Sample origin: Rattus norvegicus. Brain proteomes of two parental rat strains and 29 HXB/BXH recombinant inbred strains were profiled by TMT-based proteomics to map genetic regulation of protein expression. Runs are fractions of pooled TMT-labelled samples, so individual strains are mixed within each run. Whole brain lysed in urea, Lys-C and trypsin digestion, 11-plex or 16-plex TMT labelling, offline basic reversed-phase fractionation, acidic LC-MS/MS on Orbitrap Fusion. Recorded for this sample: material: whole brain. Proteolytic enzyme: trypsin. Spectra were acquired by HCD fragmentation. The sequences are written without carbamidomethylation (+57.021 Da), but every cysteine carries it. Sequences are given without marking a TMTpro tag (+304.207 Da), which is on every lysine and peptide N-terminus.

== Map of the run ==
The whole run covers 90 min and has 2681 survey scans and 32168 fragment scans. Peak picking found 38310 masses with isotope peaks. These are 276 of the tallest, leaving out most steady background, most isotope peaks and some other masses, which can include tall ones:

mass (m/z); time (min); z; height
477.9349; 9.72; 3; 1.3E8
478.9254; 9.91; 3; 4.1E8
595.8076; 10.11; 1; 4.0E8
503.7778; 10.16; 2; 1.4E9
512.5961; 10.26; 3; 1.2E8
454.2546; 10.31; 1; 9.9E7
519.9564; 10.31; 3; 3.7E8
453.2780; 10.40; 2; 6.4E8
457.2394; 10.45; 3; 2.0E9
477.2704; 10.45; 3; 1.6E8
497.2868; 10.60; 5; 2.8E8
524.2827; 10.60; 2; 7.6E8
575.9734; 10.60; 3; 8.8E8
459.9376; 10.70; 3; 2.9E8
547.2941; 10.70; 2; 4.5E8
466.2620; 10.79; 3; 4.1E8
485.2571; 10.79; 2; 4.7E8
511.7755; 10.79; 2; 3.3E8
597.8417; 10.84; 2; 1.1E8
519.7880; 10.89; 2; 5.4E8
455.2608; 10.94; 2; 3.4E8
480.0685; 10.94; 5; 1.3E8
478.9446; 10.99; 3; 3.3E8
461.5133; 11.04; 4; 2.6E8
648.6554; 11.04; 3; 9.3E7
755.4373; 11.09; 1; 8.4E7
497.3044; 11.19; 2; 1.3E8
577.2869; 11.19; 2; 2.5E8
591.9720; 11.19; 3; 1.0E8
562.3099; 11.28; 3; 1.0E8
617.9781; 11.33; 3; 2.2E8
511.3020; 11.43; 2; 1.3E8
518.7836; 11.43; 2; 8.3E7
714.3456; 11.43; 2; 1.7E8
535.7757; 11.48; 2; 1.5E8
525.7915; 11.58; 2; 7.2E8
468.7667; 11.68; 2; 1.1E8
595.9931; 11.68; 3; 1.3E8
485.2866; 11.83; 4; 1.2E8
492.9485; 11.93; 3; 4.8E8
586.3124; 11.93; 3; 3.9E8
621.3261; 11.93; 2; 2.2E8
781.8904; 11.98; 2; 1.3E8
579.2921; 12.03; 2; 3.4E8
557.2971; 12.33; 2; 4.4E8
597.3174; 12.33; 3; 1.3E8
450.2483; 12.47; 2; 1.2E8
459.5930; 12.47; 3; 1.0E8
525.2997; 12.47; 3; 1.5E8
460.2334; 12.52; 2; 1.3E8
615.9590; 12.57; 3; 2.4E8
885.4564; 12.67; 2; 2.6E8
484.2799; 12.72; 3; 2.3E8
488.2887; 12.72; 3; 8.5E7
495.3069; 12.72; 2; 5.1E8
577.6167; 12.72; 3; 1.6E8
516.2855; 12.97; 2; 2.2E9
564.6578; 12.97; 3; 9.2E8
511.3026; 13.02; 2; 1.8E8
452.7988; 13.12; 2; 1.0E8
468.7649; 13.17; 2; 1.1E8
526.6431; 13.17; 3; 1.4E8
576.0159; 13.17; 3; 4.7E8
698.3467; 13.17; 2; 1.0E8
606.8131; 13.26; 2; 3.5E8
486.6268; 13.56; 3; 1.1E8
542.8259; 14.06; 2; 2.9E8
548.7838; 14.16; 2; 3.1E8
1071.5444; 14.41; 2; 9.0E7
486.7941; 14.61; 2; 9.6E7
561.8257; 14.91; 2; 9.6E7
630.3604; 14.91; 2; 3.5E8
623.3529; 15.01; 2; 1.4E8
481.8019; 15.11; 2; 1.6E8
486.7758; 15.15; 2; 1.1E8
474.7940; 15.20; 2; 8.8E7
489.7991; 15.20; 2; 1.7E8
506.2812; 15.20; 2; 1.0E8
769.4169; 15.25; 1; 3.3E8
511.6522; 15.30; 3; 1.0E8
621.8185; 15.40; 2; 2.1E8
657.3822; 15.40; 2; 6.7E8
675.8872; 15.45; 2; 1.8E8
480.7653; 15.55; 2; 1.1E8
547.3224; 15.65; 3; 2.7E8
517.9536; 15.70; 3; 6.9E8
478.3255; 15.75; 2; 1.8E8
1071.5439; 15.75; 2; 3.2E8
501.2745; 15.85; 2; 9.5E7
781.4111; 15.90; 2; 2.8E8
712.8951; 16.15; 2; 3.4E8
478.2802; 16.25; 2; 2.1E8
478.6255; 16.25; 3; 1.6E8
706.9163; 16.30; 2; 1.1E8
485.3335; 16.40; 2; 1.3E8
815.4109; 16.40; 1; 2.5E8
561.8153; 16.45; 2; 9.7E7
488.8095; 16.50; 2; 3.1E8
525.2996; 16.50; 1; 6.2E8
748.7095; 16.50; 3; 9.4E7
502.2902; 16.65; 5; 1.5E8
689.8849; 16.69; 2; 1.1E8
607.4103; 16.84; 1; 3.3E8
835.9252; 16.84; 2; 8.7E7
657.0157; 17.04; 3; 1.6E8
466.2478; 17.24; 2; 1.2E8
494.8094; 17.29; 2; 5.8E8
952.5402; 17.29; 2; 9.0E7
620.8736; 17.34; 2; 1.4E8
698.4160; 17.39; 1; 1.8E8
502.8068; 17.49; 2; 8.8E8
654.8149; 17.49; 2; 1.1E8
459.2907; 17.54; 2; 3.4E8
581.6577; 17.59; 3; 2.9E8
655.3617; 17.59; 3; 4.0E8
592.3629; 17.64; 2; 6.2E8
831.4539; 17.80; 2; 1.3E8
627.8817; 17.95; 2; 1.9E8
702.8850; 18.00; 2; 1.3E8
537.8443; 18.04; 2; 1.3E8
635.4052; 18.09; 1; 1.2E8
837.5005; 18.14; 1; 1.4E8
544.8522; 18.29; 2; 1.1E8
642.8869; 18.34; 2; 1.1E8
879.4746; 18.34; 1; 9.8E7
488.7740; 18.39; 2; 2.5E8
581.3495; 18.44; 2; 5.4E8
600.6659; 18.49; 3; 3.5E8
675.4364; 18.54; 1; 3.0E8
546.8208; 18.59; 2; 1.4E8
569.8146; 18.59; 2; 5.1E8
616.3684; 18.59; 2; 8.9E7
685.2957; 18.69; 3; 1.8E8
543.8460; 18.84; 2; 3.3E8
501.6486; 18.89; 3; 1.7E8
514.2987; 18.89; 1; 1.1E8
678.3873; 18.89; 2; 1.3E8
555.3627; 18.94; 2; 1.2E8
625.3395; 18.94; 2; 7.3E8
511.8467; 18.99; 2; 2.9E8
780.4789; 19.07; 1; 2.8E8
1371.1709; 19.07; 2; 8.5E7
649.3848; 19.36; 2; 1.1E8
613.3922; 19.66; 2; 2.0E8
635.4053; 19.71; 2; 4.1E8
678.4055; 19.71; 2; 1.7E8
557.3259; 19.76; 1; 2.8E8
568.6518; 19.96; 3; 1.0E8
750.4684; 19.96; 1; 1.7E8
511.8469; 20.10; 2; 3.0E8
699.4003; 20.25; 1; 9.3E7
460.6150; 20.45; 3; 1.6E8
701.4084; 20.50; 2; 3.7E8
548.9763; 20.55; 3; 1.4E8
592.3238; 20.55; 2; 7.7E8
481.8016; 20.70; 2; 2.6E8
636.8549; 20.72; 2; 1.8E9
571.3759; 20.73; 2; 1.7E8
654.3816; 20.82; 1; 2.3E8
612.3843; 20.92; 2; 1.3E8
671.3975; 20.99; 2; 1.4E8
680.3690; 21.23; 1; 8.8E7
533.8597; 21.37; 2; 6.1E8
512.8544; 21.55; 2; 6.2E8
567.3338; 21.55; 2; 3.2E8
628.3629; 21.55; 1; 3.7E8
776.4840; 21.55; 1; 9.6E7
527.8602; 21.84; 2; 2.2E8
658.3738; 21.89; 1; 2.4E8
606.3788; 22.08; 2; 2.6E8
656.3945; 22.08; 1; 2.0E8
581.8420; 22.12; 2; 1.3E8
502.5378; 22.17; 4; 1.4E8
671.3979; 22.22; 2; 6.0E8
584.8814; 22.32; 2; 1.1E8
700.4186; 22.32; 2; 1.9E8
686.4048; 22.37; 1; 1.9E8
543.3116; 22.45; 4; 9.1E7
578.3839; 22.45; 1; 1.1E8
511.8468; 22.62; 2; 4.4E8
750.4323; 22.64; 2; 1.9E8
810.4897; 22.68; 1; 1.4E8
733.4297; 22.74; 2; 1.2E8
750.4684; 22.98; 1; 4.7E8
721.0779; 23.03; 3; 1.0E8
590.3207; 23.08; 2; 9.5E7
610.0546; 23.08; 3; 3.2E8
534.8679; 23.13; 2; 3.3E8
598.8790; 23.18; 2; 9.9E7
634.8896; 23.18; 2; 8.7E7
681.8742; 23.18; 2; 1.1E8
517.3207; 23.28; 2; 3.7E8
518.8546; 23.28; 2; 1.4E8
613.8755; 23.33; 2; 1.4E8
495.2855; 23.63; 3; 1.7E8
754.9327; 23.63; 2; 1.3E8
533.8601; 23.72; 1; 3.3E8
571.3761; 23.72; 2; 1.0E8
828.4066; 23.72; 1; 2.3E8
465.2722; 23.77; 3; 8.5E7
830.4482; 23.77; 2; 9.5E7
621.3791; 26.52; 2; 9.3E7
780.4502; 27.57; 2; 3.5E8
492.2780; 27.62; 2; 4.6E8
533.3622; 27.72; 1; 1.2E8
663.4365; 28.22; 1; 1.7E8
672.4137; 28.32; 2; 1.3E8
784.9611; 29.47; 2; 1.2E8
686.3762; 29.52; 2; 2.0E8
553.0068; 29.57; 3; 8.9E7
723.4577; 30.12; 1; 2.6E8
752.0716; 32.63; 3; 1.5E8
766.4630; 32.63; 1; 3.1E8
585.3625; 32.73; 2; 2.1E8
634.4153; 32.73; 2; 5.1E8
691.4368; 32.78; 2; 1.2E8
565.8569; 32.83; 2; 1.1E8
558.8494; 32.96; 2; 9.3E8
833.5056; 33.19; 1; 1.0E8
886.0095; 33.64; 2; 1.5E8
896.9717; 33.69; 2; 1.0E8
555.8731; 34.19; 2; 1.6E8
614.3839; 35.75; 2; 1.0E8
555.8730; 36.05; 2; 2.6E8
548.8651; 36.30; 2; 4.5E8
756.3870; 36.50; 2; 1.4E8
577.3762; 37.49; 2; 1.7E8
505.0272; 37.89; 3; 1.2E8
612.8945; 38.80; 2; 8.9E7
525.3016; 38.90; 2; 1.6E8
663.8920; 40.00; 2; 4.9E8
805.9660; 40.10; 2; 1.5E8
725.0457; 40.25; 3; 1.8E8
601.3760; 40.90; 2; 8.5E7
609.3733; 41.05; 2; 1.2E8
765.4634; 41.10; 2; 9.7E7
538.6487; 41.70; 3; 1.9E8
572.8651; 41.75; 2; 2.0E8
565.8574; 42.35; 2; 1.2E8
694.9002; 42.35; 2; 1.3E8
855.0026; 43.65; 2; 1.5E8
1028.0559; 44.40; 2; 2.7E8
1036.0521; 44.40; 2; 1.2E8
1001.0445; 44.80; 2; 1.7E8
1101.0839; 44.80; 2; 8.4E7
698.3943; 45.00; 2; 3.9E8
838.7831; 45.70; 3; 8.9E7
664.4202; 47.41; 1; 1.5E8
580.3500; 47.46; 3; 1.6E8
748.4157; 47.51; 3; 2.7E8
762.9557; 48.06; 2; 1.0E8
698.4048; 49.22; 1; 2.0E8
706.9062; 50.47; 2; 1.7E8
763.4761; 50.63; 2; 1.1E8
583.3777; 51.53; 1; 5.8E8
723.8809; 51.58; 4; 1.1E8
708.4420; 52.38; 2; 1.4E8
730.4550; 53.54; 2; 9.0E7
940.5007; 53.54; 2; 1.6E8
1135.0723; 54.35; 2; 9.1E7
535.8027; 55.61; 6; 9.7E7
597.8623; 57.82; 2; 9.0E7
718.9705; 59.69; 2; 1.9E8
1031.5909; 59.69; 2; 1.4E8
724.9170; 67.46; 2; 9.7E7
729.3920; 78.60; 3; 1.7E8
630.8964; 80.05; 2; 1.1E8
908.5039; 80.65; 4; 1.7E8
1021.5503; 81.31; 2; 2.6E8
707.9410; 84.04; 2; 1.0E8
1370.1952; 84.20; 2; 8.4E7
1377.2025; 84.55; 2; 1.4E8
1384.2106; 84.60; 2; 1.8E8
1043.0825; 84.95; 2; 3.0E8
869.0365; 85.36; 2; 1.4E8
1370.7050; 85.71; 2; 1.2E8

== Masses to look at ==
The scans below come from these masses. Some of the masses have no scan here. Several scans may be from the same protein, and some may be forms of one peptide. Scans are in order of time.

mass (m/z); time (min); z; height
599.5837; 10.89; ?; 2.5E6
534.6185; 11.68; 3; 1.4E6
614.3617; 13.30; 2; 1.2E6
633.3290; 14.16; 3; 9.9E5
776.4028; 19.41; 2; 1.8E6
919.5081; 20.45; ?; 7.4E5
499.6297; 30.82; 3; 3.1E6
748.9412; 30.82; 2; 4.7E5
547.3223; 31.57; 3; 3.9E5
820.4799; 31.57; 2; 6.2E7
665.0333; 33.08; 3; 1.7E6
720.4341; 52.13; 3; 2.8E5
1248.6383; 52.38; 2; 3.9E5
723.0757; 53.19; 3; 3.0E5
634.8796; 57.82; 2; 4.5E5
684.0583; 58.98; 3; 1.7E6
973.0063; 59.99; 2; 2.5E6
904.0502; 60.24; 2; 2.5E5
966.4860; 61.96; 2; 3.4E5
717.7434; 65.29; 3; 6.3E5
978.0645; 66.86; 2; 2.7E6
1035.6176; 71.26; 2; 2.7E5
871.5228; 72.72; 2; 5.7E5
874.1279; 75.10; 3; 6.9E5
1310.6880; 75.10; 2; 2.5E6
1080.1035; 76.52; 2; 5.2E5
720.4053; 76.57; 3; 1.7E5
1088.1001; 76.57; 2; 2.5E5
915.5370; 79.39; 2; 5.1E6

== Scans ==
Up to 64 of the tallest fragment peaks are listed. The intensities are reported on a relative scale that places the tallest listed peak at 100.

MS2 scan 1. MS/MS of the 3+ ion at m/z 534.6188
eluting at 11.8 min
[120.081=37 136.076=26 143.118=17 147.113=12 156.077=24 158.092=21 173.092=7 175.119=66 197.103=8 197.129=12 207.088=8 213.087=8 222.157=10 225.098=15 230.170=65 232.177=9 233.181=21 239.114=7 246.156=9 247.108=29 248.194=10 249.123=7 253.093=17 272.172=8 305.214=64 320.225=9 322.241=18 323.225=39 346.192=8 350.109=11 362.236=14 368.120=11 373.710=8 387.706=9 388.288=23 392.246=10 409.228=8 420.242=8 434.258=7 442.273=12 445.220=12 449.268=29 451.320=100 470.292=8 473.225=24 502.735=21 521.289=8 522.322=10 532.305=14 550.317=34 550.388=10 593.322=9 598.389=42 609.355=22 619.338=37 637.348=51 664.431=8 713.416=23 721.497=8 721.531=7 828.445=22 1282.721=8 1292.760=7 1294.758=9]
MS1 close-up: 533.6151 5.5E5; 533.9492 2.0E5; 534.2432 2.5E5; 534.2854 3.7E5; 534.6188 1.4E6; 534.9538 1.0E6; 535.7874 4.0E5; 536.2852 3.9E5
Leading candidate: GSTSHDDFK
Probability correct: 99%
Alternatives: none
Protein: Kinesin-like protein KIF21B (Kif21b, F1M5N7)
Matched peaks: 120.08 = imm. F | 305.21 = cleaved tag | 362.24 = b1 | 368.12 = int(HDD) | 387.71 = b5++ | 445.22 = b6++ | 449.27 = b2 | 451.32 = y1 | 502.74 = b7++ | 522.32 = a3 | 532.31 = b3-H2O | 550.32 = b3 | 598.39 = y2 | 609.36 = a4 | 619.34 = b4-H2O | 637.35 = b4 | 713.42 = y3 | 828.45 = y4

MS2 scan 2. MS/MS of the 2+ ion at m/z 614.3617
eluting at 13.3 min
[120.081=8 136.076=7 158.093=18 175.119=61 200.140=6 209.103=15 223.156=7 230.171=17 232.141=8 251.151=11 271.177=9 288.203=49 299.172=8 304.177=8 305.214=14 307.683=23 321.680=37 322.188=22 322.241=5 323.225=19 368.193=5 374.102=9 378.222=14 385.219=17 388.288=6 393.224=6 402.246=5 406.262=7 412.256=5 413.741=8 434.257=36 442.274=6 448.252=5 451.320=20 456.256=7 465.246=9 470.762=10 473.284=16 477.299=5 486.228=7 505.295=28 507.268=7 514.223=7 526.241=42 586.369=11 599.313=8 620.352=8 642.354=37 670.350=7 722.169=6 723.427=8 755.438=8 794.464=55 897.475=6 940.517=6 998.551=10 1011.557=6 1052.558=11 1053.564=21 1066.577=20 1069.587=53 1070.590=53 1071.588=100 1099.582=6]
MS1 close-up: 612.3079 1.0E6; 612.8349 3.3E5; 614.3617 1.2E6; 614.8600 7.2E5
Leading candidate: EAHLANLR
Probability correct: 99%
Alternatives: none
Protein: ERC protein 2 (Erc2, Q8K3M6)
Matched peaks: 158.09 = y1-NH3 | 175.12 = y1 | 271.18 = y2-NH3 | 288.20 = y2 | 299.17 = int(LAN) | 305.21 = cleaved tag | 322.19 = int(AHL) | 378.22 = b4++ | 385.22 = y3-NH3 | 393.22 = int(AHLA) | 402.25 = y3 | 406.26 = a1 | 412.26 = int(LANL) | 413.74 = b5++ | 434.26 = b1 | 456.26 = y4-NH3 | 470.76 = b6++ | 473.28 = y4 | 477.30 = a2 | 505.30 = b2 | 586.37 = y5 | 642.35 = b3 | 723.43 = y6 | 755.44 = b4 | 794.46 = y7 | 940.52 = b6

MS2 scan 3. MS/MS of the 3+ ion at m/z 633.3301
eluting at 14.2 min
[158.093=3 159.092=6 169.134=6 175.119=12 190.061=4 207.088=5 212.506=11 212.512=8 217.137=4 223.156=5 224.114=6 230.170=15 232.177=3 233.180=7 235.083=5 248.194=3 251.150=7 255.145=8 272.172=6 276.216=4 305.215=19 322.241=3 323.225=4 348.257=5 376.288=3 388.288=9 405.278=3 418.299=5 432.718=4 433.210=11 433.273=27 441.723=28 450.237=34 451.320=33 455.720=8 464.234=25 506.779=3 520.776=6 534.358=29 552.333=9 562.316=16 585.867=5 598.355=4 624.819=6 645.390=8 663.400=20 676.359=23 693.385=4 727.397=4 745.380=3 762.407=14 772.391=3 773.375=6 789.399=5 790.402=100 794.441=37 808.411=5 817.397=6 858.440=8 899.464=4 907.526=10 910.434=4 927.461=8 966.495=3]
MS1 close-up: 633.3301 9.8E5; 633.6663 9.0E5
Leading candidate: QENNHLMEM[Oxidation]K
Probability correct: 98%
Alternatives: none
Protein: Rho-associated protein kinase 2 (Rock2, Q62868)
Matched peaks: 305.22 = cleaved tag | 405.28 = a1 | 433.27 = b1 | 451.32 = y1 | 455.72 = b5-NH3++ | 464.23 = b5++ | 520.78 = b6++ | 534.36 = y2-CH4SO | 562.32 = b2 | 598.36 = y2 | 663.40 = y3-CH4SO | 676.36 = b3 | 727.40 = y3 | 762.41 = a4 | 772.39 = b4-H2O | 773.38 = b4-NH3 | 790.40 = b4 | 794.44 = y4-CH4SO | 858.44 = y4 | 899.46 = a5 | 907.53 = y5-CH4SO | 910.43 = b5-NH3 | 927.46 = b5

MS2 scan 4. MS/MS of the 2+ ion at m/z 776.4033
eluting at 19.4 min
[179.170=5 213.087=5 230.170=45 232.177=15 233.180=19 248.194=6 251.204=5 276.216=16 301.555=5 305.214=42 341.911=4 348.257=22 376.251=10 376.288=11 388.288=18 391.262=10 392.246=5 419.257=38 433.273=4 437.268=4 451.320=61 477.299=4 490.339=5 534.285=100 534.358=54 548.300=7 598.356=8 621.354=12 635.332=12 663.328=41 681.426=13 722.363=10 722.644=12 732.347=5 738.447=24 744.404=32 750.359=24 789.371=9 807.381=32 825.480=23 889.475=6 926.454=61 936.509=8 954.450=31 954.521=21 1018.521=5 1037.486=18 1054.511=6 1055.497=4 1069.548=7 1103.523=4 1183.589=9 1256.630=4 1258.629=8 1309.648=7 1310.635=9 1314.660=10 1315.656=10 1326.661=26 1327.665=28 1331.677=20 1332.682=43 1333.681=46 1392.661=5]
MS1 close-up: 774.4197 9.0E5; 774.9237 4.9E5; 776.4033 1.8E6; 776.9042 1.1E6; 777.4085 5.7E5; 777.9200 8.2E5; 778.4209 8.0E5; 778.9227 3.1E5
Leading candidate: NDESGFM[Oxidation]K
Probability correct: 99%
Alternatives: none
Protein: Pro-MCH (Pmch, P14200)
Matched peaks: 305.21 = cleaved tag | 391.26 = a1 | 419.26 = b1 | 451.32 = y1 | 534.29 = b2 | 534.36 = y2-CH4SO | 598.36 = y2 | 635.33 = a3 | 663.33 = b3 | 681.43 = y3-CH4SO | 722.36 = a4 | 732.35 = b4-H2O | 738.45 = y4-CH4SO | 744.40 = parent-CH4SO++ | 750.36 = b4 | 789.37 = b5-H2O | 807.38 = b5 | 825.48 = y5-CH4SO | 889.48 = y5 | 926.45 = a6 | 954.45 = b6 | 954.52 = y6-CH4SO | 1018.52 = y6 | 1037.49 = b7-CH4SO | 1069.55 = y7-CH4SO

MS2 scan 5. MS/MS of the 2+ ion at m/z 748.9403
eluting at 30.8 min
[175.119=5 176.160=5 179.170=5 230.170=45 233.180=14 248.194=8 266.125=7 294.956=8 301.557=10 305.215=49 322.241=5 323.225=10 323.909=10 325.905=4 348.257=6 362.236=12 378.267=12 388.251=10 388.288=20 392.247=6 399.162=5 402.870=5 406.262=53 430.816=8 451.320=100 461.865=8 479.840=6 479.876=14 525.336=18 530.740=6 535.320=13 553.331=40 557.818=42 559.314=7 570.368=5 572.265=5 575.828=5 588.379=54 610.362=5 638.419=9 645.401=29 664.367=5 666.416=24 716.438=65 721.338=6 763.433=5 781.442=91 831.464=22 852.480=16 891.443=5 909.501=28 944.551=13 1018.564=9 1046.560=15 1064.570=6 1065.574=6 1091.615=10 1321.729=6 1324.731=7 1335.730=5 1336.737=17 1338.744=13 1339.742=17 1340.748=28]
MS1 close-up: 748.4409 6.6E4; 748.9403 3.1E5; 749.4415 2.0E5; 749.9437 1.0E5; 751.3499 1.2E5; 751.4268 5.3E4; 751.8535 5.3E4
Leading candidate: TFLDAGHK
Probability correct: 99%
Alternatives: none
Protein: Protein disulfide-isomerase A3 (Pdia3, P11598)
Matched peaks: 266.13 = int(AGH) | 305.22 = cleaved tag | 378.27 = a1 | 406.26 = b1 | 451.32 = y1 | 525.34 = a2 | 535.32 = b2-H2O | 553.33 = b2 | 570.37 = y2-H2O | 588.38 = y2 | 638.42 = a3 | 645.40 = y3 | 666.42 = b3 | 716.44 = y4 | 763.43 = b4-H2O | 781.44 = b4 | 831.46 = y5 | 852.48 = b5 | 909.50 = b6 | 944.55 = y6 | 1018.56 = a7 | 1046.56 = b7 | 1091.62 = y7

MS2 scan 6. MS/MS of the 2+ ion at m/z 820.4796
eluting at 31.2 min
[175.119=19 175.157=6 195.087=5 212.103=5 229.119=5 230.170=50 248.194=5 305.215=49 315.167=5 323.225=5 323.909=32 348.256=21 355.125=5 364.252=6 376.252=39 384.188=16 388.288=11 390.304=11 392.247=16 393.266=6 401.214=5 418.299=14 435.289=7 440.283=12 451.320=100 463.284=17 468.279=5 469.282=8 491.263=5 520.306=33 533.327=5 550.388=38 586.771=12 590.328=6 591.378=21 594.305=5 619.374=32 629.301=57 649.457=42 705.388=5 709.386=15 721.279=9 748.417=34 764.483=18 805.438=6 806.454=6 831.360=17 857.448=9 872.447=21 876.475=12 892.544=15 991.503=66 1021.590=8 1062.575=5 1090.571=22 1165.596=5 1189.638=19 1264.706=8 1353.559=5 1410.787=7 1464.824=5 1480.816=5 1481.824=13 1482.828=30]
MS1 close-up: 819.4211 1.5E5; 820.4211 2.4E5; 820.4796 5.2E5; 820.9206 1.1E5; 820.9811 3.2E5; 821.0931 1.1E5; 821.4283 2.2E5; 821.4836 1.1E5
Leading candidate: ASGVEGADVVK
Probability correct: 99%
Alternatives: none
Protein: Hexokinase-1 (Hk1, P05708)
Matched peaks: 229.12 = int(VE) | 305.22 = cleaved tag | 348.26 = a1 | 376.25 = b1 | 435.29 = a2 | 451.32 = y1 | 463.28 = b2 | 520.31 = b3 | 550.39 = y2 | 591.38 = a4 | 619.37 = b4 | 649.46 = y3 | 748.42 = b5 | 764.48 = y4 | 805.44 = b6 | 876.48 = b7 | 892.54 = y6 | 991.50 = b8 | 1021.59 = y7 | 1062.58 = a9 | 1090.57 = b9 | 1189.64 = b10 | 1264.71 = y10

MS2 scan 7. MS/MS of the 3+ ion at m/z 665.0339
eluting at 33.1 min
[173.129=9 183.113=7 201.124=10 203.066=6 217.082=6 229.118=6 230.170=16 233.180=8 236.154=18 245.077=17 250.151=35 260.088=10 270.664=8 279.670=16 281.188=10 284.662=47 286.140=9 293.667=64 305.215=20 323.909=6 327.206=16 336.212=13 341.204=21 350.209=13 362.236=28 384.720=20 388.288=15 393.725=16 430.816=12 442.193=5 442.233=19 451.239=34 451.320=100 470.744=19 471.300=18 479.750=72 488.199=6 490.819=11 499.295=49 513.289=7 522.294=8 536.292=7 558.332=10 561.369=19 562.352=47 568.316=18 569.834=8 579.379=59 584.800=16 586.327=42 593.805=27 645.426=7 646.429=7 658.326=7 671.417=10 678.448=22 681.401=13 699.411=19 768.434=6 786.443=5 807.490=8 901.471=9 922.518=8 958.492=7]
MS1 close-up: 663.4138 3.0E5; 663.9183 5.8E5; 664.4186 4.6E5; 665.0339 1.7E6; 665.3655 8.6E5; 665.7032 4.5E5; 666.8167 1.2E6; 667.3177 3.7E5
Leading candidate: GHSLSDGLDEVQK
Probability correct: 99%
Alternatives: none
Protein: Metaxin 2 (Mtx2, A0A8I5ZX94)
Matched peaks: 173.13 = int(SL-CO) | 183.11 = int(SL-H2O) | 201.12 = int(SL) | 203.07 = int(SD) | 217.08 = int(DE-CO) | 229.12 = int(LD) | 245.08 = int(DE) | 250.15 = b2++ | 260.09 = int(SDG) | 284.66 = b3-H2O++ | 286.14 = int(DGL) | 293.67 = b3++ | 305.22 = cleaved tag | 341.20 = b4-H2O++ | 350.21 = b4++ | 362.24 = b1 | 384.72 = b5-H2O++ | 393.73 = b5++ | 442.23 = b6-H2O++ | 451.24 = b6++ | 451.32 = y1 | 470.74 = b7-H2O++ | 471.30 = a2 | 479.75 = b7++ | 499.30 = b2 | 536.29 = b8++ | 558.33 = a3 | 561.37 = y2-H2O | 562.35 = y2-NH3 | 568.32 = b3-H2O | 579.38 = y2 | 584.80 = b9-H2O++ | 586.33 = b3 | 593.81 = b9++ | 658.33 = b10++ | 671.42 = a4 | 678.45 = y3 | 681.40 = b4-H2O | 699.41 = b4 | 768.43 = b5-H2O | 786.44 = b5 | 807.49 = y4 | 901.47 = b6 | 922.52 = y5 | 958.49 = b7

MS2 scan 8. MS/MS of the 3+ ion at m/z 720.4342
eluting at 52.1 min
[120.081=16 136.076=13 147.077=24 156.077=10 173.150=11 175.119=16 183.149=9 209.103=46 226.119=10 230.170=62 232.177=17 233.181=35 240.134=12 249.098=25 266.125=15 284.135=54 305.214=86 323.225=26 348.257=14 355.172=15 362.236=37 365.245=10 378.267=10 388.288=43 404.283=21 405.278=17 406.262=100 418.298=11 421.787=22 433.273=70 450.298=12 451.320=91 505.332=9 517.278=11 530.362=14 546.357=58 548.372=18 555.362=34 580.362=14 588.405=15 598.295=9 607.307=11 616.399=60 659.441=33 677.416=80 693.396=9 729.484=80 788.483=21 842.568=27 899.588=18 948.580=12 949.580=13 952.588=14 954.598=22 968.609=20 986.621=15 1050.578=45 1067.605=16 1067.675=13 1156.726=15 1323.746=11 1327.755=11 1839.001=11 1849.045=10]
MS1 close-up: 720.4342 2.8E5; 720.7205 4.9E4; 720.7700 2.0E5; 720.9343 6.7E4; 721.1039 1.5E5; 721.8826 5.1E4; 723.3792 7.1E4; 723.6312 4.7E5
Leading candidate: GAILEFDKPEK
Probability correct: 99%
Alternatives: none
Protein: ATP-binding cassette sub-family C member 8 (Abcc8, Q09429)
Matched peaks: 120.08 = imm. F | 305.21 = cleaved tag | 362.24 = b1 | 405.28 = a2 | 433.27 = b2 | 451.32 = y1 | 546.36 = b3 | 555.36 = y4++ | 580.36 = y2 | 659.44 = b4 | 677.42 = y3 | 788.48 = b5 | 1050.58 = b7

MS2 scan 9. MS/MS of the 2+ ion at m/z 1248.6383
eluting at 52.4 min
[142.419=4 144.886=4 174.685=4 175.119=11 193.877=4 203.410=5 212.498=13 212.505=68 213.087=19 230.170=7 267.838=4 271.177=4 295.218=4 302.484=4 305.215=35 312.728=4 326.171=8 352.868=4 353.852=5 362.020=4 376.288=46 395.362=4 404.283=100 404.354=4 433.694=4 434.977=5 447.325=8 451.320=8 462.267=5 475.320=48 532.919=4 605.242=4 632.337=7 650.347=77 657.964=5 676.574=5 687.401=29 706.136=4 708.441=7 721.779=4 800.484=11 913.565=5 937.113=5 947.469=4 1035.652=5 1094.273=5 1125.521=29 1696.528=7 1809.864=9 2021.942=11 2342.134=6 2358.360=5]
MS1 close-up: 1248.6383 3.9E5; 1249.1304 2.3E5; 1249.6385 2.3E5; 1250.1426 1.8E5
Leading candidate: VAPDLISQQDTCVDSTSSLR
Probability correct: 90%
Alternatives: none
Protein: Caspase activity and apoptosis inhibitor 1 (Caap1, G3V6Y7)
Matched peaks: 175.12 = y1 | 213.09 = int(PD) | 271.18 = y2-NH3 | 305.22 = cleaved tag | 326.17 = int(PDL) | 376.29 = a1 | 404.28 = b1 | 447.33 = a2 | 462.27 = y4 | 475.32 = b2 | 632.34 = y6-H2O | 650.35 = y6 | 687.40 = b4 | 800.48 = b5 | 913.57 = b6 | 1125.52 = y10 | 1809.86 = y16 | 2021.94 = y18

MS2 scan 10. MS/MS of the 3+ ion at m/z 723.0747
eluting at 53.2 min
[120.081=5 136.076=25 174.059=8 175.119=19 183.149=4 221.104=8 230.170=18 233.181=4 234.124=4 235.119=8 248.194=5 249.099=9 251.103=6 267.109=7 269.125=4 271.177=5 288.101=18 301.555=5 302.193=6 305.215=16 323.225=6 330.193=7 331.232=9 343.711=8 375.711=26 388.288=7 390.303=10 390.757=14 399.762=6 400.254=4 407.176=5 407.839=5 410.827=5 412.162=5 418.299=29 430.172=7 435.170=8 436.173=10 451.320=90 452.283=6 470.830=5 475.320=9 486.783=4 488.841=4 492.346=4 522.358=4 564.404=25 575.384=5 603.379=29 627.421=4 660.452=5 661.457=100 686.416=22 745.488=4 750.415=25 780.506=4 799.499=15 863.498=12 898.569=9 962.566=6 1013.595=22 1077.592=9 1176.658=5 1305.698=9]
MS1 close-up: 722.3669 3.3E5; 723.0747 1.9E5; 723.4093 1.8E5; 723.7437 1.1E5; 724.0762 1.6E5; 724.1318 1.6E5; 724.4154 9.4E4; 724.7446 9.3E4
Leading candidate: LGQM[Oxidation]IVDYEHPLK
Probability correct: 99%
Alternatives: none
Protein: Nck-associated protein 1 (Nckap1, P55161)
Matched peaks: 136.08 = imm. Y | 235.12 = int(HP) | 249.10 = int(EH-H2O) | 267.11 = int(EH) | 305.22 = cleaved tag | 331.23 = y3++ | 390.30 = a1 | 399.76 = y4++ | 412.16 = int(YEH-H2O) | 418.30 = b1 | 430.17 = int(YEH) | 451.32 = y1 | 475.32 = b2 | 564.40 = y2 | 575.38 = a3 | 603.38 = b3 | 661.46 = y3 | 686.42 = b4-CH4SO | 750.42 = b4 | 780.51 = y4-H2O | 799.50 = b5-CH4SO | 863.50 = b5 | 898.57 = b6-CH4SO | 962.57 = b6 | 1013.60 = b7-CH4SO | 1077.59 = b7 | 1176.66 = b8-CH4SO | 1305.70 = b9-CH4SO

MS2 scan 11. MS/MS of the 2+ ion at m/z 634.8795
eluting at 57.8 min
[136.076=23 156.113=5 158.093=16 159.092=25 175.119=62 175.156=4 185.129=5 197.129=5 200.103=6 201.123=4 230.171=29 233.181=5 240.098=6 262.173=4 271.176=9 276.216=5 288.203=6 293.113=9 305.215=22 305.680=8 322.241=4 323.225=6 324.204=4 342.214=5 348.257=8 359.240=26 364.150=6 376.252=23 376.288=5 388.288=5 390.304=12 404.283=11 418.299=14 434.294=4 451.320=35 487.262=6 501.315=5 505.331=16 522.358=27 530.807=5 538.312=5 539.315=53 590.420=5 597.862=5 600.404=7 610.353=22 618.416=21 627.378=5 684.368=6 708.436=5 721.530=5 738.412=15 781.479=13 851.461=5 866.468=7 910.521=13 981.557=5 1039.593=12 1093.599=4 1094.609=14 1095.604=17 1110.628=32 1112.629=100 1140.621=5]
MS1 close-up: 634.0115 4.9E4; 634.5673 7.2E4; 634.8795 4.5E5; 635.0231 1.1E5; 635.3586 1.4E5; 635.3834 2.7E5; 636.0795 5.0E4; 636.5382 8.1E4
Leading candidate: LSIYEALR
Probability correct: 99%
Alternatives: none
Protein: Plectin (Plec, P30427)
Matched peaks: 136.08 = imm. Y | 158.09 = y1-NH3 | 175.12 = y1 | 271.18 = y2-NH3 | 288.20 = y2 | 305.22 = cleaved tag | 342.21 = y3-NH3 | 359.24 = y3 | 364.15 = int(YEA) | 390.30 = a1 | 418.30 = b1 | 505.33 = b2 | 590.42 = a3 | 600.40 = b3-H2O | 618.42 = b3 | 781.48 = b4 | 851.46 = y7 | 910.52 = b5 | 981.56 = b6

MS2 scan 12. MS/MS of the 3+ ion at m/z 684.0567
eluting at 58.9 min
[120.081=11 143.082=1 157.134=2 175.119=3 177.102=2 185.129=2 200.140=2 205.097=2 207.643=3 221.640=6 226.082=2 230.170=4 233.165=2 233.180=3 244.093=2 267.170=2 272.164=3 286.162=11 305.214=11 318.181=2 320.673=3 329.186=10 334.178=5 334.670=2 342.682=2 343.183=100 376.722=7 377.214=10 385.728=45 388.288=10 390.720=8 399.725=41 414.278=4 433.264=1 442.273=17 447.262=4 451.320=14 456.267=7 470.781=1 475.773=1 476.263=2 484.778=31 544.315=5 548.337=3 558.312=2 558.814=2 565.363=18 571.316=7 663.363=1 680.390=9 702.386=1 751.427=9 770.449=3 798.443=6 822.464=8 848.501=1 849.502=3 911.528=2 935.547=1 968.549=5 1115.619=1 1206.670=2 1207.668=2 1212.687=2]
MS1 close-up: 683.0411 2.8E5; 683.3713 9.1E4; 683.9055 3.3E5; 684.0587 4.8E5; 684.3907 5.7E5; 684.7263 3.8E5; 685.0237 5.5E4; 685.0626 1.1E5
Leading candidate: HENILGFIAADNK
Probability correct: 99%
Alternatives: none
Protein: TGF-beta receptor type-1 (Tgfbr1, P80204) (or a close relative)
Matched peaks: 120.08 = imm. F | 143.08 = int(AA) | 157.13 = int(IA-CO) | 177.10 = int(GF-CO) | 185.13 = int(IA) | 205.10 = int(GF) | 221.64 = b1++ | 226.08 = int(EN-H2O) | 244.09 = int(EN) | 286.16 = b2++ | 305.21 = cleaved tag | 318.18 = int(LGF) | 334.18 = b3-H2O++ | 334.67 = b3-NH3++ | 343.18 = b3++ | 390.72 = b4-H2O++ | 399.73 = b4++ | 414.28 = a1 | 442.27 = b1 | 447.26 = b5-H2O++ | 451.32 = y1 | 456.27 = b5++ | 475.77 = b6-H2O++ | 476.26 = b6-NH3++ | 484.78 = b6++ | 548.34 = y2-NH3 | 558.31 = b7++ | 558.81 = b7++ iso1 | 565.36 = y2 | 571.32 = b2 | 663.36 = y3-NH3 | 680.39 = y3 | 751.43 = y4 | 770.45 = a4 | 798.44 = b4 | 822.46 = y5 | 911.53 = b5 | 935.55 = y6 | 968.55 = b6 | 1115.62 = b7

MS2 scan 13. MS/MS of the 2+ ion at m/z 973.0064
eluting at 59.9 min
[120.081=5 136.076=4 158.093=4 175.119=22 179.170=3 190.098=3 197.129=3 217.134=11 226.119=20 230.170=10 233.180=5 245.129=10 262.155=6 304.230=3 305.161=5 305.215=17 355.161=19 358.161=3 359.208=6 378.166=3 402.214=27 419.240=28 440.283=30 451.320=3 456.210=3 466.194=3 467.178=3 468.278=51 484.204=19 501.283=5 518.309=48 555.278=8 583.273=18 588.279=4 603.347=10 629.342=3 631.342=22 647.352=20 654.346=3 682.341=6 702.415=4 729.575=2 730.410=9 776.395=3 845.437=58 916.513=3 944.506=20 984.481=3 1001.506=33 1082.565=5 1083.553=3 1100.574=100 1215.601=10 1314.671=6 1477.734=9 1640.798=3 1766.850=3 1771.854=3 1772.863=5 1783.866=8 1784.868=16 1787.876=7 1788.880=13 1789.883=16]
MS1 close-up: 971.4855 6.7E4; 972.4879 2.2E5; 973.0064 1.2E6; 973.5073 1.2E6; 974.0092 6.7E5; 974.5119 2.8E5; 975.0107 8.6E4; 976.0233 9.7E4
Leading candidate: YYVDVPQEEVPFR
Probability correct: 99%
Alternatives: none
Protein: Tubulin-specific chaperone cofactor E-like protein (Tbcel, Q5PQJ7)
Matched peaks: 120.08 = imm. F | 136.08 = imm. Y | 158.09 = y1-NH3 | 175.12 = y1 | 197.13 = int(VP) | 217.13 = int(PF-CO) | 226.12 = int(PQ) | 245.13 = int(PF) | 305.16 = y2-NH3 | 305.22 = cleaved tag | 355.16 = int(PQE) | 358.16 = int(EEV) | 378.17 = int(YVD) | 402.21 = y3-NH3 | 419.24 = y3 | 440.28 = a1 | 468.28 = b1 | 484.20 = int(PQEE) | 501.28 = y4-NH3 | 518.31 = y4 | 583.27 = int(PQEEV) | 603.35 = a2 | 629.34 = y5-H2O | 631.34 = b2 | 647.35 = y5 | 702.42 = a3 | 730.41 = b3 | 776.40 = y6 | 845.44 = b4 | 916.51 = a5 | 944.51 = b5 | 984.48 = y8-NH3 | 1001.51 = y8 | 1082.57 = y9-H2O | 1083.55 = y9-NH3 | 1100.57 = y9 | 1215.60 = y10 | 1314.67 = y11 | 1477.73 = y12

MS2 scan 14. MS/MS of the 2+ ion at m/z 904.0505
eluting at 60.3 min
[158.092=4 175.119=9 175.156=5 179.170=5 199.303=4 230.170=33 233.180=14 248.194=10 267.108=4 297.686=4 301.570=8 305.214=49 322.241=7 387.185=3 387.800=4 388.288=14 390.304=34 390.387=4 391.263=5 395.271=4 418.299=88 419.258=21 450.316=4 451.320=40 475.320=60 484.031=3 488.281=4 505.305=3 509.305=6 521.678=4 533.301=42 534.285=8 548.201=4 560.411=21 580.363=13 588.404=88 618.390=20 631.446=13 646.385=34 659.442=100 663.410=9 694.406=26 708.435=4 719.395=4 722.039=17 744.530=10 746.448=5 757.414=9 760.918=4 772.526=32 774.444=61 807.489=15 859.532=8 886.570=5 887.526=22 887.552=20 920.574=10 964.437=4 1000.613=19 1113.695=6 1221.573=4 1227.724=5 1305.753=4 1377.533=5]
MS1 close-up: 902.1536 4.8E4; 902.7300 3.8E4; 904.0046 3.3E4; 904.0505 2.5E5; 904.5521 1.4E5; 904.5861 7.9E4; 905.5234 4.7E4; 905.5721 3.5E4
Leading candidate: NNIQILLNEK
Probability correct: 99%
Alternatives: none
Protein: Uncharacterized LOC134480488 (Spetex2el3, A0A8I5ZV94)
Matched peaks: 305.21 = cleaved tag | 391.26 = a1 | 419.26 = b1 | 451.32 = y1 | 505.31 = a2 | 533.30 = b2 | 580.36 = y2 | 618.39 = a3 | 646.39 = b3 | 694.41 = y3 | 746.45 = a4 | 757.41 = b4-NH3 | 774.44 = b4 | 807.49 = y4 | 859.53 = a5 | 887.53 = b5 | 920.57 = y5 | 1000.61 = b6 | 1113.70 = b7

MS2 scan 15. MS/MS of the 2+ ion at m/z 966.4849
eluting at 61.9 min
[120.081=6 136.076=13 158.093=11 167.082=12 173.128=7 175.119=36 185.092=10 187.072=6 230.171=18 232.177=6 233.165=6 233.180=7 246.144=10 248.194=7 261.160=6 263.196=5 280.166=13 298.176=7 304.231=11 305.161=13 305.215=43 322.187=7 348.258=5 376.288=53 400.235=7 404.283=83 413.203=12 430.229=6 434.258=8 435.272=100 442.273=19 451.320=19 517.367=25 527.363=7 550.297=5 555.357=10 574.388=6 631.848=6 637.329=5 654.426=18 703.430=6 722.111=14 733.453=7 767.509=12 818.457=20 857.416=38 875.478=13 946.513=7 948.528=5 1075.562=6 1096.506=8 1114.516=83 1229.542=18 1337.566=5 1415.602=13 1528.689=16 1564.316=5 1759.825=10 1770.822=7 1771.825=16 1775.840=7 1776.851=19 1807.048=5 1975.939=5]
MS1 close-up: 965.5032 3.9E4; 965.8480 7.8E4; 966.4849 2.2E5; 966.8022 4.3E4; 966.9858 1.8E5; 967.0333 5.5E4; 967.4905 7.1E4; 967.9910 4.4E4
Leading candidate: VIGEDGAEGYSDLFR
Probability correct: 99%
Alternatives: none
Protein: Kinesin-like protein KIF21B (Kif21b, F1M5N7)
Matched peaks: 120.08 = imm. F | 136.08 = imm. Y | 158.09 = y1-NH3 | 175.12 = y1 | 187.07 = int(GE) | 233.17 = int(LF-CO) | 261.16 = int(LF) | 305.16 = y2-NH3 | 305.22 = cleaved tag | 322.19 = y2 | 376.29 = a1 | 404.28 = b1 | 435.27 = y3 | 517.37 = b2 | 550.30 = y4 | 574.39 = b3 | 637.33 = y5 | 703.43 = b4 | 818.46 = b5 | 857.42 = y7 | 875.48 = b6 | 946.51 = b7 | 1075.56 = b8 | 1096.51 = y10-H2O | 1114.52 = y10 | 1229.54 = y11 | 1415.60 = y13 | 1528.69 = y14

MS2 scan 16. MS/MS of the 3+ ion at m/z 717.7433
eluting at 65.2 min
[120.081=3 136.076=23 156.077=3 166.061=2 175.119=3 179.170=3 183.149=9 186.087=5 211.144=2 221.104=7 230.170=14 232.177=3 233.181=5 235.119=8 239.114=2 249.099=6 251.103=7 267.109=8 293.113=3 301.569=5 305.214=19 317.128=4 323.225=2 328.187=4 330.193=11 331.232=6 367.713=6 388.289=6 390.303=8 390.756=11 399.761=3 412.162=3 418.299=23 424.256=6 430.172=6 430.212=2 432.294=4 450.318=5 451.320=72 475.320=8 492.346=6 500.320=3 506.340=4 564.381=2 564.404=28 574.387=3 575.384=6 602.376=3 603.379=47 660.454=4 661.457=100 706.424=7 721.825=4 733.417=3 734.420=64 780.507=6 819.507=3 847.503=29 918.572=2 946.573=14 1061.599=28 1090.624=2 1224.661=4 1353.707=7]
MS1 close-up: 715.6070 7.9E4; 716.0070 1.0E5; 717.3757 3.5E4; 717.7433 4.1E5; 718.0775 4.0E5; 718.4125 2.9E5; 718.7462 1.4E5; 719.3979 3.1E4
Against scan 10, the neutral mass is about 15.99 Da lighter. Recurring here: that scan's b1, b2, b3, y1, y2, y3, y3++ and y4++. Moved by the same mass: that scan's b4 to 734.42, b5 to 847.50, b6 to 946.57, b7 to 1061.60.
Leading candidate: LGQMIVDYEHPLK
Probability correct: 99%
Alternatives: none
Protein: Nck-associated protein 1 (Nckap1, P55161)
Matched peaks: 136.08 = imm. Y | 183.15 = int(PL-CO) | 186.09 = int(GQ) | 211.14 = int(PL) | 235.12 = int(HP) | 239.11 = int(EH-CO) | 249.10 = int(EH-H2O) | 267.11 = int(EH) | 293.11 = int(YE) | 305.21 = cleaved tag | 317.13 = int(GQM) | 328.19 = int(IVD) | 331.23 = y3++ | 390.30 = a1 | 399.76 = y4++ | 412.16 = int(YEH-H2O) | 418.30 = b1 | 430.17 = int(YEH) | 430.21 = int(GQMI) | 451.32 = y1 | 475.32 = b2 | 564.40 = y2 | 575.38 = a3 | 603.38 = b3 | 661.46 = y3 | 706.42 = a4 | 734.42 = b4 | 780.51 = y4-H2O | 819.51 = a5 | 847.50 = b5 | 918.57 = a6 | 946.57 = b6 | 1061.60 = b7 | 1090.62 = y6 | 1224.66 = b8 | 1353.71 = b9

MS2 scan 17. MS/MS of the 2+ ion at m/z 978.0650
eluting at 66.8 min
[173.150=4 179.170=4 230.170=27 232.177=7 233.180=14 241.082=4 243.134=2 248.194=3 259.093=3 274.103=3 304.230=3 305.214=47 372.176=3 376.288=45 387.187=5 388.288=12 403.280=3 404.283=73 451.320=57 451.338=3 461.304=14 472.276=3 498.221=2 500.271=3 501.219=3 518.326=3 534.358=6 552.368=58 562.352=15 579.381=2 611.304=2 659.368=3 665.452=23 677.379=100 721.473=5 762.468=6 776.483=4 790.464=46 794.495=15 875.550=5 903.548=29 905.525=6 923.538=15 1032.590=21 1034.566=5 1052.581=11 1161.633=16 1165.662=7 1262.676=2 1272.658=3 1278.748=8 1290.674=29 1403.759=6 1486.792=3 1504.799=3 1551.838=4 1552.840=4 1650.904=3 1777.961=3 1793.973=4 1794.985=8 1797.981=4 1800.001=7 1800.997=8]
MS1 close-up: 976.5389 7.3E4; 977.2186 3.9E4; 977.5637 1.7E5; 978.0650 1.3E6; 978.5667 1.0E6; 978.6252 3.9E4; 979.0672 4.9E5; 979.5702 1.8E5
Leading candidate: VGTDLLEEEITK
Probability correct: 99%
Alternatives: none
Protein: Elongation factor 1-delta (Eef1d, Q68FR9)
Matched peaks: 241.08 = int(EE-H2O) | 243.13 = int(LE) | 259.09 = int(EE) | 274.10 = int(GTD) | 305.21 = cleaved tag | 372.18 = int(LEE) | 376.29 = a1 | 387.19 = int(GTDL) | 404.28 = b1 | 451.32 = y1 | 461.30 = b2 | 501.22 = int(LEEE) | 534.36 = a3 | 552.37 = y2 | 562.35 = b3 | 659.37 = b4-H2O | 665.45 = y3 | 677.38 = b4 | 762.47 = a5 | 776.48 = y4-H2O | 790.46 = b5 | 794.50 = y4 | 875.55 = a6 | 903.55 = b6 | 905.53 = y5-H2O | 923.54 = y5 | 1032.59 = b7 | 1034.57 = y6-H2O | 1052.58 = y6 | 1161.63 = b8 | 1165.66 = y7 | 1262.68 = a9 | 1272.66 = b9-H2O | 1278.75 = y8 | 1290.67 = b9 | 1403.76 = b10 | 1486.79 = b11-H2O | 1504.80 = b11 | 1551.84 = y11 | 1552.84 = y11 iso1

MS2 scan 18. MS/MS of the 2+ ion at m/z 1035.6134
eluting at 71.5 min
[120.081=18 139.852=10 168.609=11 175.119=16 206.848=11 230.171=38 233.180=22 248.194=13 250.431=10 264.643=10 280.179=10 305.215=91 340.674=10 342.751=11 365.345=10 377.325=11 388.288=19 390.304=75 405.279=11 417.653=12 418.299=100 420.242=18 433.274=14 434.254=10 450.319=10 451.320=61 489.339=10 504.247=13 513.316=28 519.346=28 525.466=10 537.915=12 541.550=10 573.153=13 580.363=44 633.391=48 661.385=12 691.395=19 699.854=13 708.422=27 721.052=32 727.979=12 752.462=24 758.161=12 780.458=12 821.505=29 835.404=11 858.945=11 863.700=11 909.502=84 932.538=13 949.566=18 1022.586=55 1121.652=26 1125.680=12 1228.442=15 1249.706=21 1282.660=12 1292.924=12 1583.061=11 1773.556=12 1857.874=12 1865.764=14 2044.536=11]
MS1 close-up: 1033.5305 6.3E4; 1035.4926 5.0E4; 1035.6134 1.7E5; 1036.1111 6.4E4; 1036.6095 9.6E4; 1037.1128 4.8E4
Leading candidate: ITNFELVQLQEK
Probability correct: 99%
Alternatives: none
Protein: Putative alpha7-nAChR chaperone (Ric3, A0A9K3Y6V4)
Matched peaks: 120.08 = imm. F | 305.22 = cleaved tag | 390.30 = a1 | 418.30 = b1 | 451.32 = y1 | 504.25 = int(NFEL) | 519.35 = b2 | 580.36 = y2 | 633.39 = b3 | 691.40 = y3-NH3 | 708.42 = y3 | 752.46 = a4 | 780.46 = b4 | 821.51 = y4 | 909.50 = b5 | 932.54 = y5-NH3 | 949.57 = y5 | 1022.59 = b6 | 1121.65 = b7 | 1249.71 = b8

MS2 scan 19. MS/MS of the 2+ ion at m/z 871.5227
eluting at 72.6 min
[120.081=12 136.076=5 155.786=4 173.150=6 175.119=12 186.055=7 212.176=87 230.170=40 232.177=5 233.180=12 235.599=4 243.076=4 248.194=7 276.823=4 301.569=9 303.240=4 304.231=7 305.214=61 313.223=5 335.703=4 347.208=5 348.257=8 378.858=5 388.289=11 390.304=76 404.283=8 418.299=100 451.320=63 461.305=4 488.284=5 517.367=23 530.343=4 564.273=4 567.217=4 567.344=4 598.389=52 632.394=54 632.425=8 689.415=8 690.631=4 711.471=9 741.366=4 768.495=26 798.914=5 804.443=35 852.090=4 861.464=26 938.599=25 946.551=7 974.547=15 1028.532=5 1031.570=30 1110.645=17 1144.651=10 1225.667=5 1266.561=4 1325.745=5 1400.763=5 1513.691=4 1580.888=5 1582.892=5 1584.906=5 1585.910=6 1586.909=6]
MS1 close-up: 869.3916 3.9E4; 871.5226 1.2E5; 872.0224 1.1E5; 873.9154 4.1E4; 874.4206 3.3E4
Leading candidate: IVDGDGLGIFK
Probability correct: 99%
Alternatives: none
Protein: Cadherin-7 (Cdh7, Q5DWV2)
Matched peaks: 120.08 = imm. F | 305.21 = cleaved tag | 390.30 = a1 | 418.30 = b1 | 451.32 = y1 | 517.37 = b2 | 598.39 = y2 | 632.39 = b3 | 689.42 = b4 | 711.47 = y3 | 768.50 = y4 | 804.44 = b5 | 861.46 = b6 | 938.60 = y6 | 946.55 = a7 | 974.55 = b7 | 1031.57 = b8 | 1110.65 = y8 | 1144.65 = b9 | 1225.67 = y9

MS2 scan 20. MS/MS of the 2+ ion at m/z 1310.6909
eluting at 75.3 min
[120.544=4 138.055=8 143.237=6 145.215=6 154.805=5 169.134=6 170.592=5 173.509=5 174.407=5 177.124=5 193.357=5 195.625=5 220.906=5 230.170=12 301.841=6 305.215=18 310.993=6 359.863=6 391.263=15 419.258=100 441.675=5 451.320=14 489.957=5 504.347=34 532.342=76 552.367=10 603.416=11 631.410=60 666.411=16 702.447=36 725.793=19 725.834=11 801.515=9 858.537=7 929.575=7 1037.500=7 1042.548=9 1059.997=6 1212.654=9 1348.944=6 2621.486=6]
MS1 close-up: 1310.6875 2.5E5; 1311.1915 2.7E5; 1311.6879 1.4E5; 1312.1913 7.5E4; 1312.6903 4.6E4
Leading candidate: NIVAVGAGFCDGLGFGDNTK
Probability correct: 99%
Alternatives: none
Protein: Glycerol-3-phosphate dehydrogenase [NAD(+)], cytoplasmic (Gpd1, O35077)
Matched peaks: 305.22 = cleaved tag | 391.26 = a1 | 419.26 = b1 | 451.32 = y1 | 504.35 = a2 | 532.34 = b2 | 552.37 = y2 | 603.42 = a3 | 631.41 = b3 | 666.41 = y3 | 702.45 = b4 | 801.52 = b5 | 858.54 = b6 | 929.58 = b7 | 1042.55 = y7 | 1212.65 = y9

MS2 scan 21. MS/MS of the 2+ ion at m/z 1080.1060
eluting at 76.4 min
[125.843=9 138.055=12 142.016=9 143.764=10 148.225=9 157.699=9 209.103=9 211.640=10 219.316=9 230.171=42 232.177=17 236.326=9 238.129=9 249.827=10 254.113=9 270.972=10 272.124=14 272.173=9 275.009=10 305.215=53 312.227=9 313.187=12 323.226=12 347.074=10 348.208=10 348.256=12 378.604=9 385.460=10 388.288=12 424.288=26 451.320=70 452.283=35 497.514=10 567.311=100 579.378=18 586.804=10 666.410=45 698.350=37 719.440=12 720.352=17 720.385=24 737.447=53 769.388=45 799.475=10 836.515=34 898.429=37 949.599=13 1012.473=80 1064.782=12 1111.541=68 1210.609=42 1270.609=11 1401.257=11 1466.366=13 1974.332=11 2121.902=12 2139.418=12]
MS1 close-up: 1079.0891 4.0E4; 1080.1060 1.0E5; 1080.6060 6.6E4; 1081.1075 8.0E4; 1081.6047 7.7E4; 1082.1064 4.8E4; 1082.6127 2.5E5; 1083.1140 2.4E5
Leading candidate: FDMAENVVIVASQK
Probability correct: 99%
Alternatives: none
Protein: E3 ubiquitin-protein ligase HUWE1 (Huwe1, P51593)
Matched peaks: 305.22 = cleaved tag | 312.23 = int(VVI) | 313.19 = int(NVV) | 424.29 = a1 | 451.32 = y1 | 452.28 = b1 | 567.31 = b2 | 579.38 = y2 | 666.41 = y3 | 698.35 = b3 | 719.44 = y4-H2O | 737.45 = y4 | 769.39 = b4 | 836.52 = y5 | 898.43 = b5 | 949.60 = y6 | 1012.47 = b6 | 1111.54 = b7 | 1210.61 = b8

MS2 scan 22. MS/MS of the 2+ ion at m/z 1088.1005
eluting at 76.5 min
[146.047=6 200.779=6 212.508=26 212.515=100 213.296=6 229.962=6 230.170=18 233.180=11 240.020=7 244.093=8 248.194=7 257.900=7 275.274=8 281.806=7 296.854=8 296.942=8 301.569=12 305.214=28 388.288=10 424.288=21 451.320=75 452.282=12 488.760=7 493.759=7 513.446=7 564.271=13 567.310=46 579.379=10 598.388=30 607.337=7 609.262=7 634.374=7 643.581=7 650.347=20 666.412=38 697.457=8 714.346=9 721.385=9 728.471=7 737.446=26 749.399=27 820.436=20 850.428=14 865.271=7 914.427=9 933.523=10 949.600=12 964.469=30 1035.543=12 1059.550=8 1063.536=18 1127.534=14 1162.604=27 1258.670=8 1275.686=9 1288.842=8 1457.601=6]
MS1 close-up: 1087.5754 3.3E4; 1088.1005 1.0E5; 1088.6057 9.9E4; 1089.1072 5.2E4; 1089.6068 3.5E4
Compared with scan 21, the neutral mass is about 15.99 Da heavier. Shared peaks include that scan's b1, b2, y1, y2, y3, y4 and y6. Shifted by that mass: scan 21's b3 to 714.35, b5 to 914.43, b7 to 1127.53.
Leading candidate: FDM[Oxidation]AENVVIVASQK
Probability correct: 99%
Alternatives: none
Protein: E3 ubiquitin-protein ligase HUWE1 (Huwe1, P51593)
Matched peaks: 305.21 = cleaved tag | 424.29 = a1 | 451.32 = y1 | 452.28 = b1 | 567.31 = b2 | 579.38 = y2 | 650.35 = b3-CH4SO | 666.41 = y3 | 714.35 = b3 | 721.39 = b4-CH4SO | 737.45 = y4 | 850.43 = b5-CH4SO | 914.43 = b5 | 949.60 = y6 | 964.47 = b6-CH4SO | 1063.54 = b7-CH4SO | 1127.53 = b7 | 1162.60 = b8-CH4SO | 1275.69 = b9-CH4SO

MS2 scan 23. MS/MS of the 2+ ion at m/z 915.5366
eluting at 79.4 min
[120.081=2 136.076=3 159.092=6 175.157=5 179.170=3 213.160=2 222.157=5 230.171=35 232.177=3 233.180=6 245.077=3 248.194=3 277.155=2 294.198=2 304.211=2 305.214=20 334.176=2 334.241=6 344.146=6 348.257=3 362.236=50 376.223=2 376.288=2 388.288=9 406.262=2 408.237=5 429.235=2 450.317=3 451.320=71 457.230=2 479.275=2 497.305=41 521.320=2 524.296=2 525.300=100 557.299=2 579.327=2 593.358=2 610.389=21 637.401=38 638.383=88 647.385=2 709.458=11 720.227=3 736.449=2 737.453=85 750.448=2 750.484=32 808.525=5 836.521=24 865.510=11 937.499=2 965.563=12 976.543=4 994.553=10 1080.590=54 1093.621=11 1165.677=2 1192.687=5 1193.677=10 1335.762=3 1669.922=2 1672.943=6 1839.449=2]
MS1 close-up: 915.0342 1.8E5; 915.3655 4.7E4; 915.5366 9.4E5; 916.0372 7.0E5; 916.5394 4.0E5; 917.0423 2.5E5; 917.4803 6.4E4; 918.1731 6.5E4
Leading candidate: GYIVVEDLWK
Probability correct: 99%
Alternatives: none
Protein: MICOS complex subunit (Apoo, M0R7V3)
Matched peaks: 136.08 = imm. Y | 159.09 = imm. W | 213.16 = int(IV) | 245.08 = int(ED) | 277.16 = int(YI) | 305.21 = cleaved tag | 334.24 = a1 | 344.15 = int(VED) | 362.24 = b1 | 376.22 = int(YIV) | 451.32 = y1 | 457.23 = int(VEDL) | 497.31 = a2 | 525.30 = b2 | 610.39 = a3 | 637.40 = y2 | 638.38 = b3 | 709.46 = a4 | 737.45 = b4 | 750.48 = y3 | 808.53 = a5 | 836.52 = b5 | 865.51 = y4 | 965.56 = b6 | 976.54 = y5-H2O | 994.55 = y5 | 1080.59 = b7 | 1093.62 = y6 | 1165.68 = a8 | 1192.69 = y7 | 1193.68 = b8

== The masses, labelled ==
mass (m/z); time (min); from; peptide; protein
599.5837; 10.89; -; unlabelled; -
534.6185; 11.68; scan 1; GSTSHDDFK; Kif21b
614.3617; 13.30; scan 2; EAHLANLR; Erc2
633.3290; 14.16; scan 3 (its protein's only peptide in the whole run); QENNHLMEM[Oxidation]K; Rock2 (rests on one peptide)
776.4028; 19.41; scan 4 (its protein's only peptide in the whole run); NDESGFM[Oxidation]K; Pmch (rests on one peptide)
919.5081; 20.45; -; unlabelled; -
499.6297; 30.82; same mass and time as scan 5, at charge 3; TFLDAGHK; Pdia3
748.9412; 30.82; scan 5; TFLDAGHK; Pdia3
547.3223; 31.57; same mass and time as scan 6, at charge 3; ASGVEGADVVK; Hk1
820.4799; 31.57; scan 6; ASGVEGADVVK; Hk1
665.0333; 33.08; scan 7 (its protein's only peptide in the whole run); GHSLSDGLDEVQK; Mtx2 (rests on one peptide)
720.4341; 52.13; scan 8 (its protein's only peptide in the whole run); GAILEFDKPEK; Abcc8 (rests on one peptide)
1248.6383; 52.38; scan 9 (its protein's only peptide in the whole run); VAPDLISQQDTCVDSTSSLR; Caap1 (rests on one peptide)
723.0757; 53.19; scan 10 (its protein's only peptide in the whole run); LGQM[Oxidation]IVDYEHPLK; Nckap1 (rests on one peptide)
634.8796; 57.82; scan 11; LSIYEALR; Plec
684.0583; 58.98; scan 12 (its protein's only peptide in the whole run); HENILGFIAADNK; Tgfbr1 (or a close relative) (rests on one peptide)
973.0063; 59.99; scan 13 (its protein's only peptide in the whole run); YYVDVPQEEVPFR; Tbcel (rests on one peptide)
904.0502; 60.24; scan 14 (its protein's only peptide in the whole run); NNIQILLNEK; Spetex2el3 (rests on one peptide)
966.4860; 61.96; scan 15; VIGEDGAEGYSDLFR; Kif21b
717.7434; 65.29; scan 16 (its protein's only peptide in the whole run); LGQMIVDYEHPLK; Nckap1 (rests on one peptide)
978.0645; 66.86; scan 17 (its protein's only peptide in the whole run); VGTDLLEEEITK; Eef1d (rests on one peptide)
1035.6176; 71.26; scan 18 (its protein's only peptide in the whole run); ITNFELVQLQEK; Ric3 (rests on one peptide)
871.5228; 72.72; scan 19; IVDGDGLGIFK; Cdh7
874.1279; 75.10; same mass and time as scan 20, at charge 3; NIVAVGAGFCDGLGFGDNTK; Gpd1
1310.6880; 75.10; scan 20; NIVAVGAGFCDGLGFGDNTK; Gpd1
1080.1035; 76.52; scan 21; FDMAENVVIVASQK; Huwe1
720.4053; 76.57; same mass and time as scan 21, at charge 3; FDMAENVVIVASQK; Huwe1
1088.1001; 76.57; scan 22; FDM[Oxidation]AENVVIVASQK; Huwe1
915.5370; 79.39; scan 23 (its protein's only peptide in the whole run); GYIVVEDLWK; Apoo (rests on one peptide)

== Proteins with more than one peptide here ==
- Scans 1 and 15: 2 peptides of Kinesin-like protein KIF21B (Kif21b, F1M5N7). These scans cover residues 409-423 and 1122-1130 of its 1634 residues.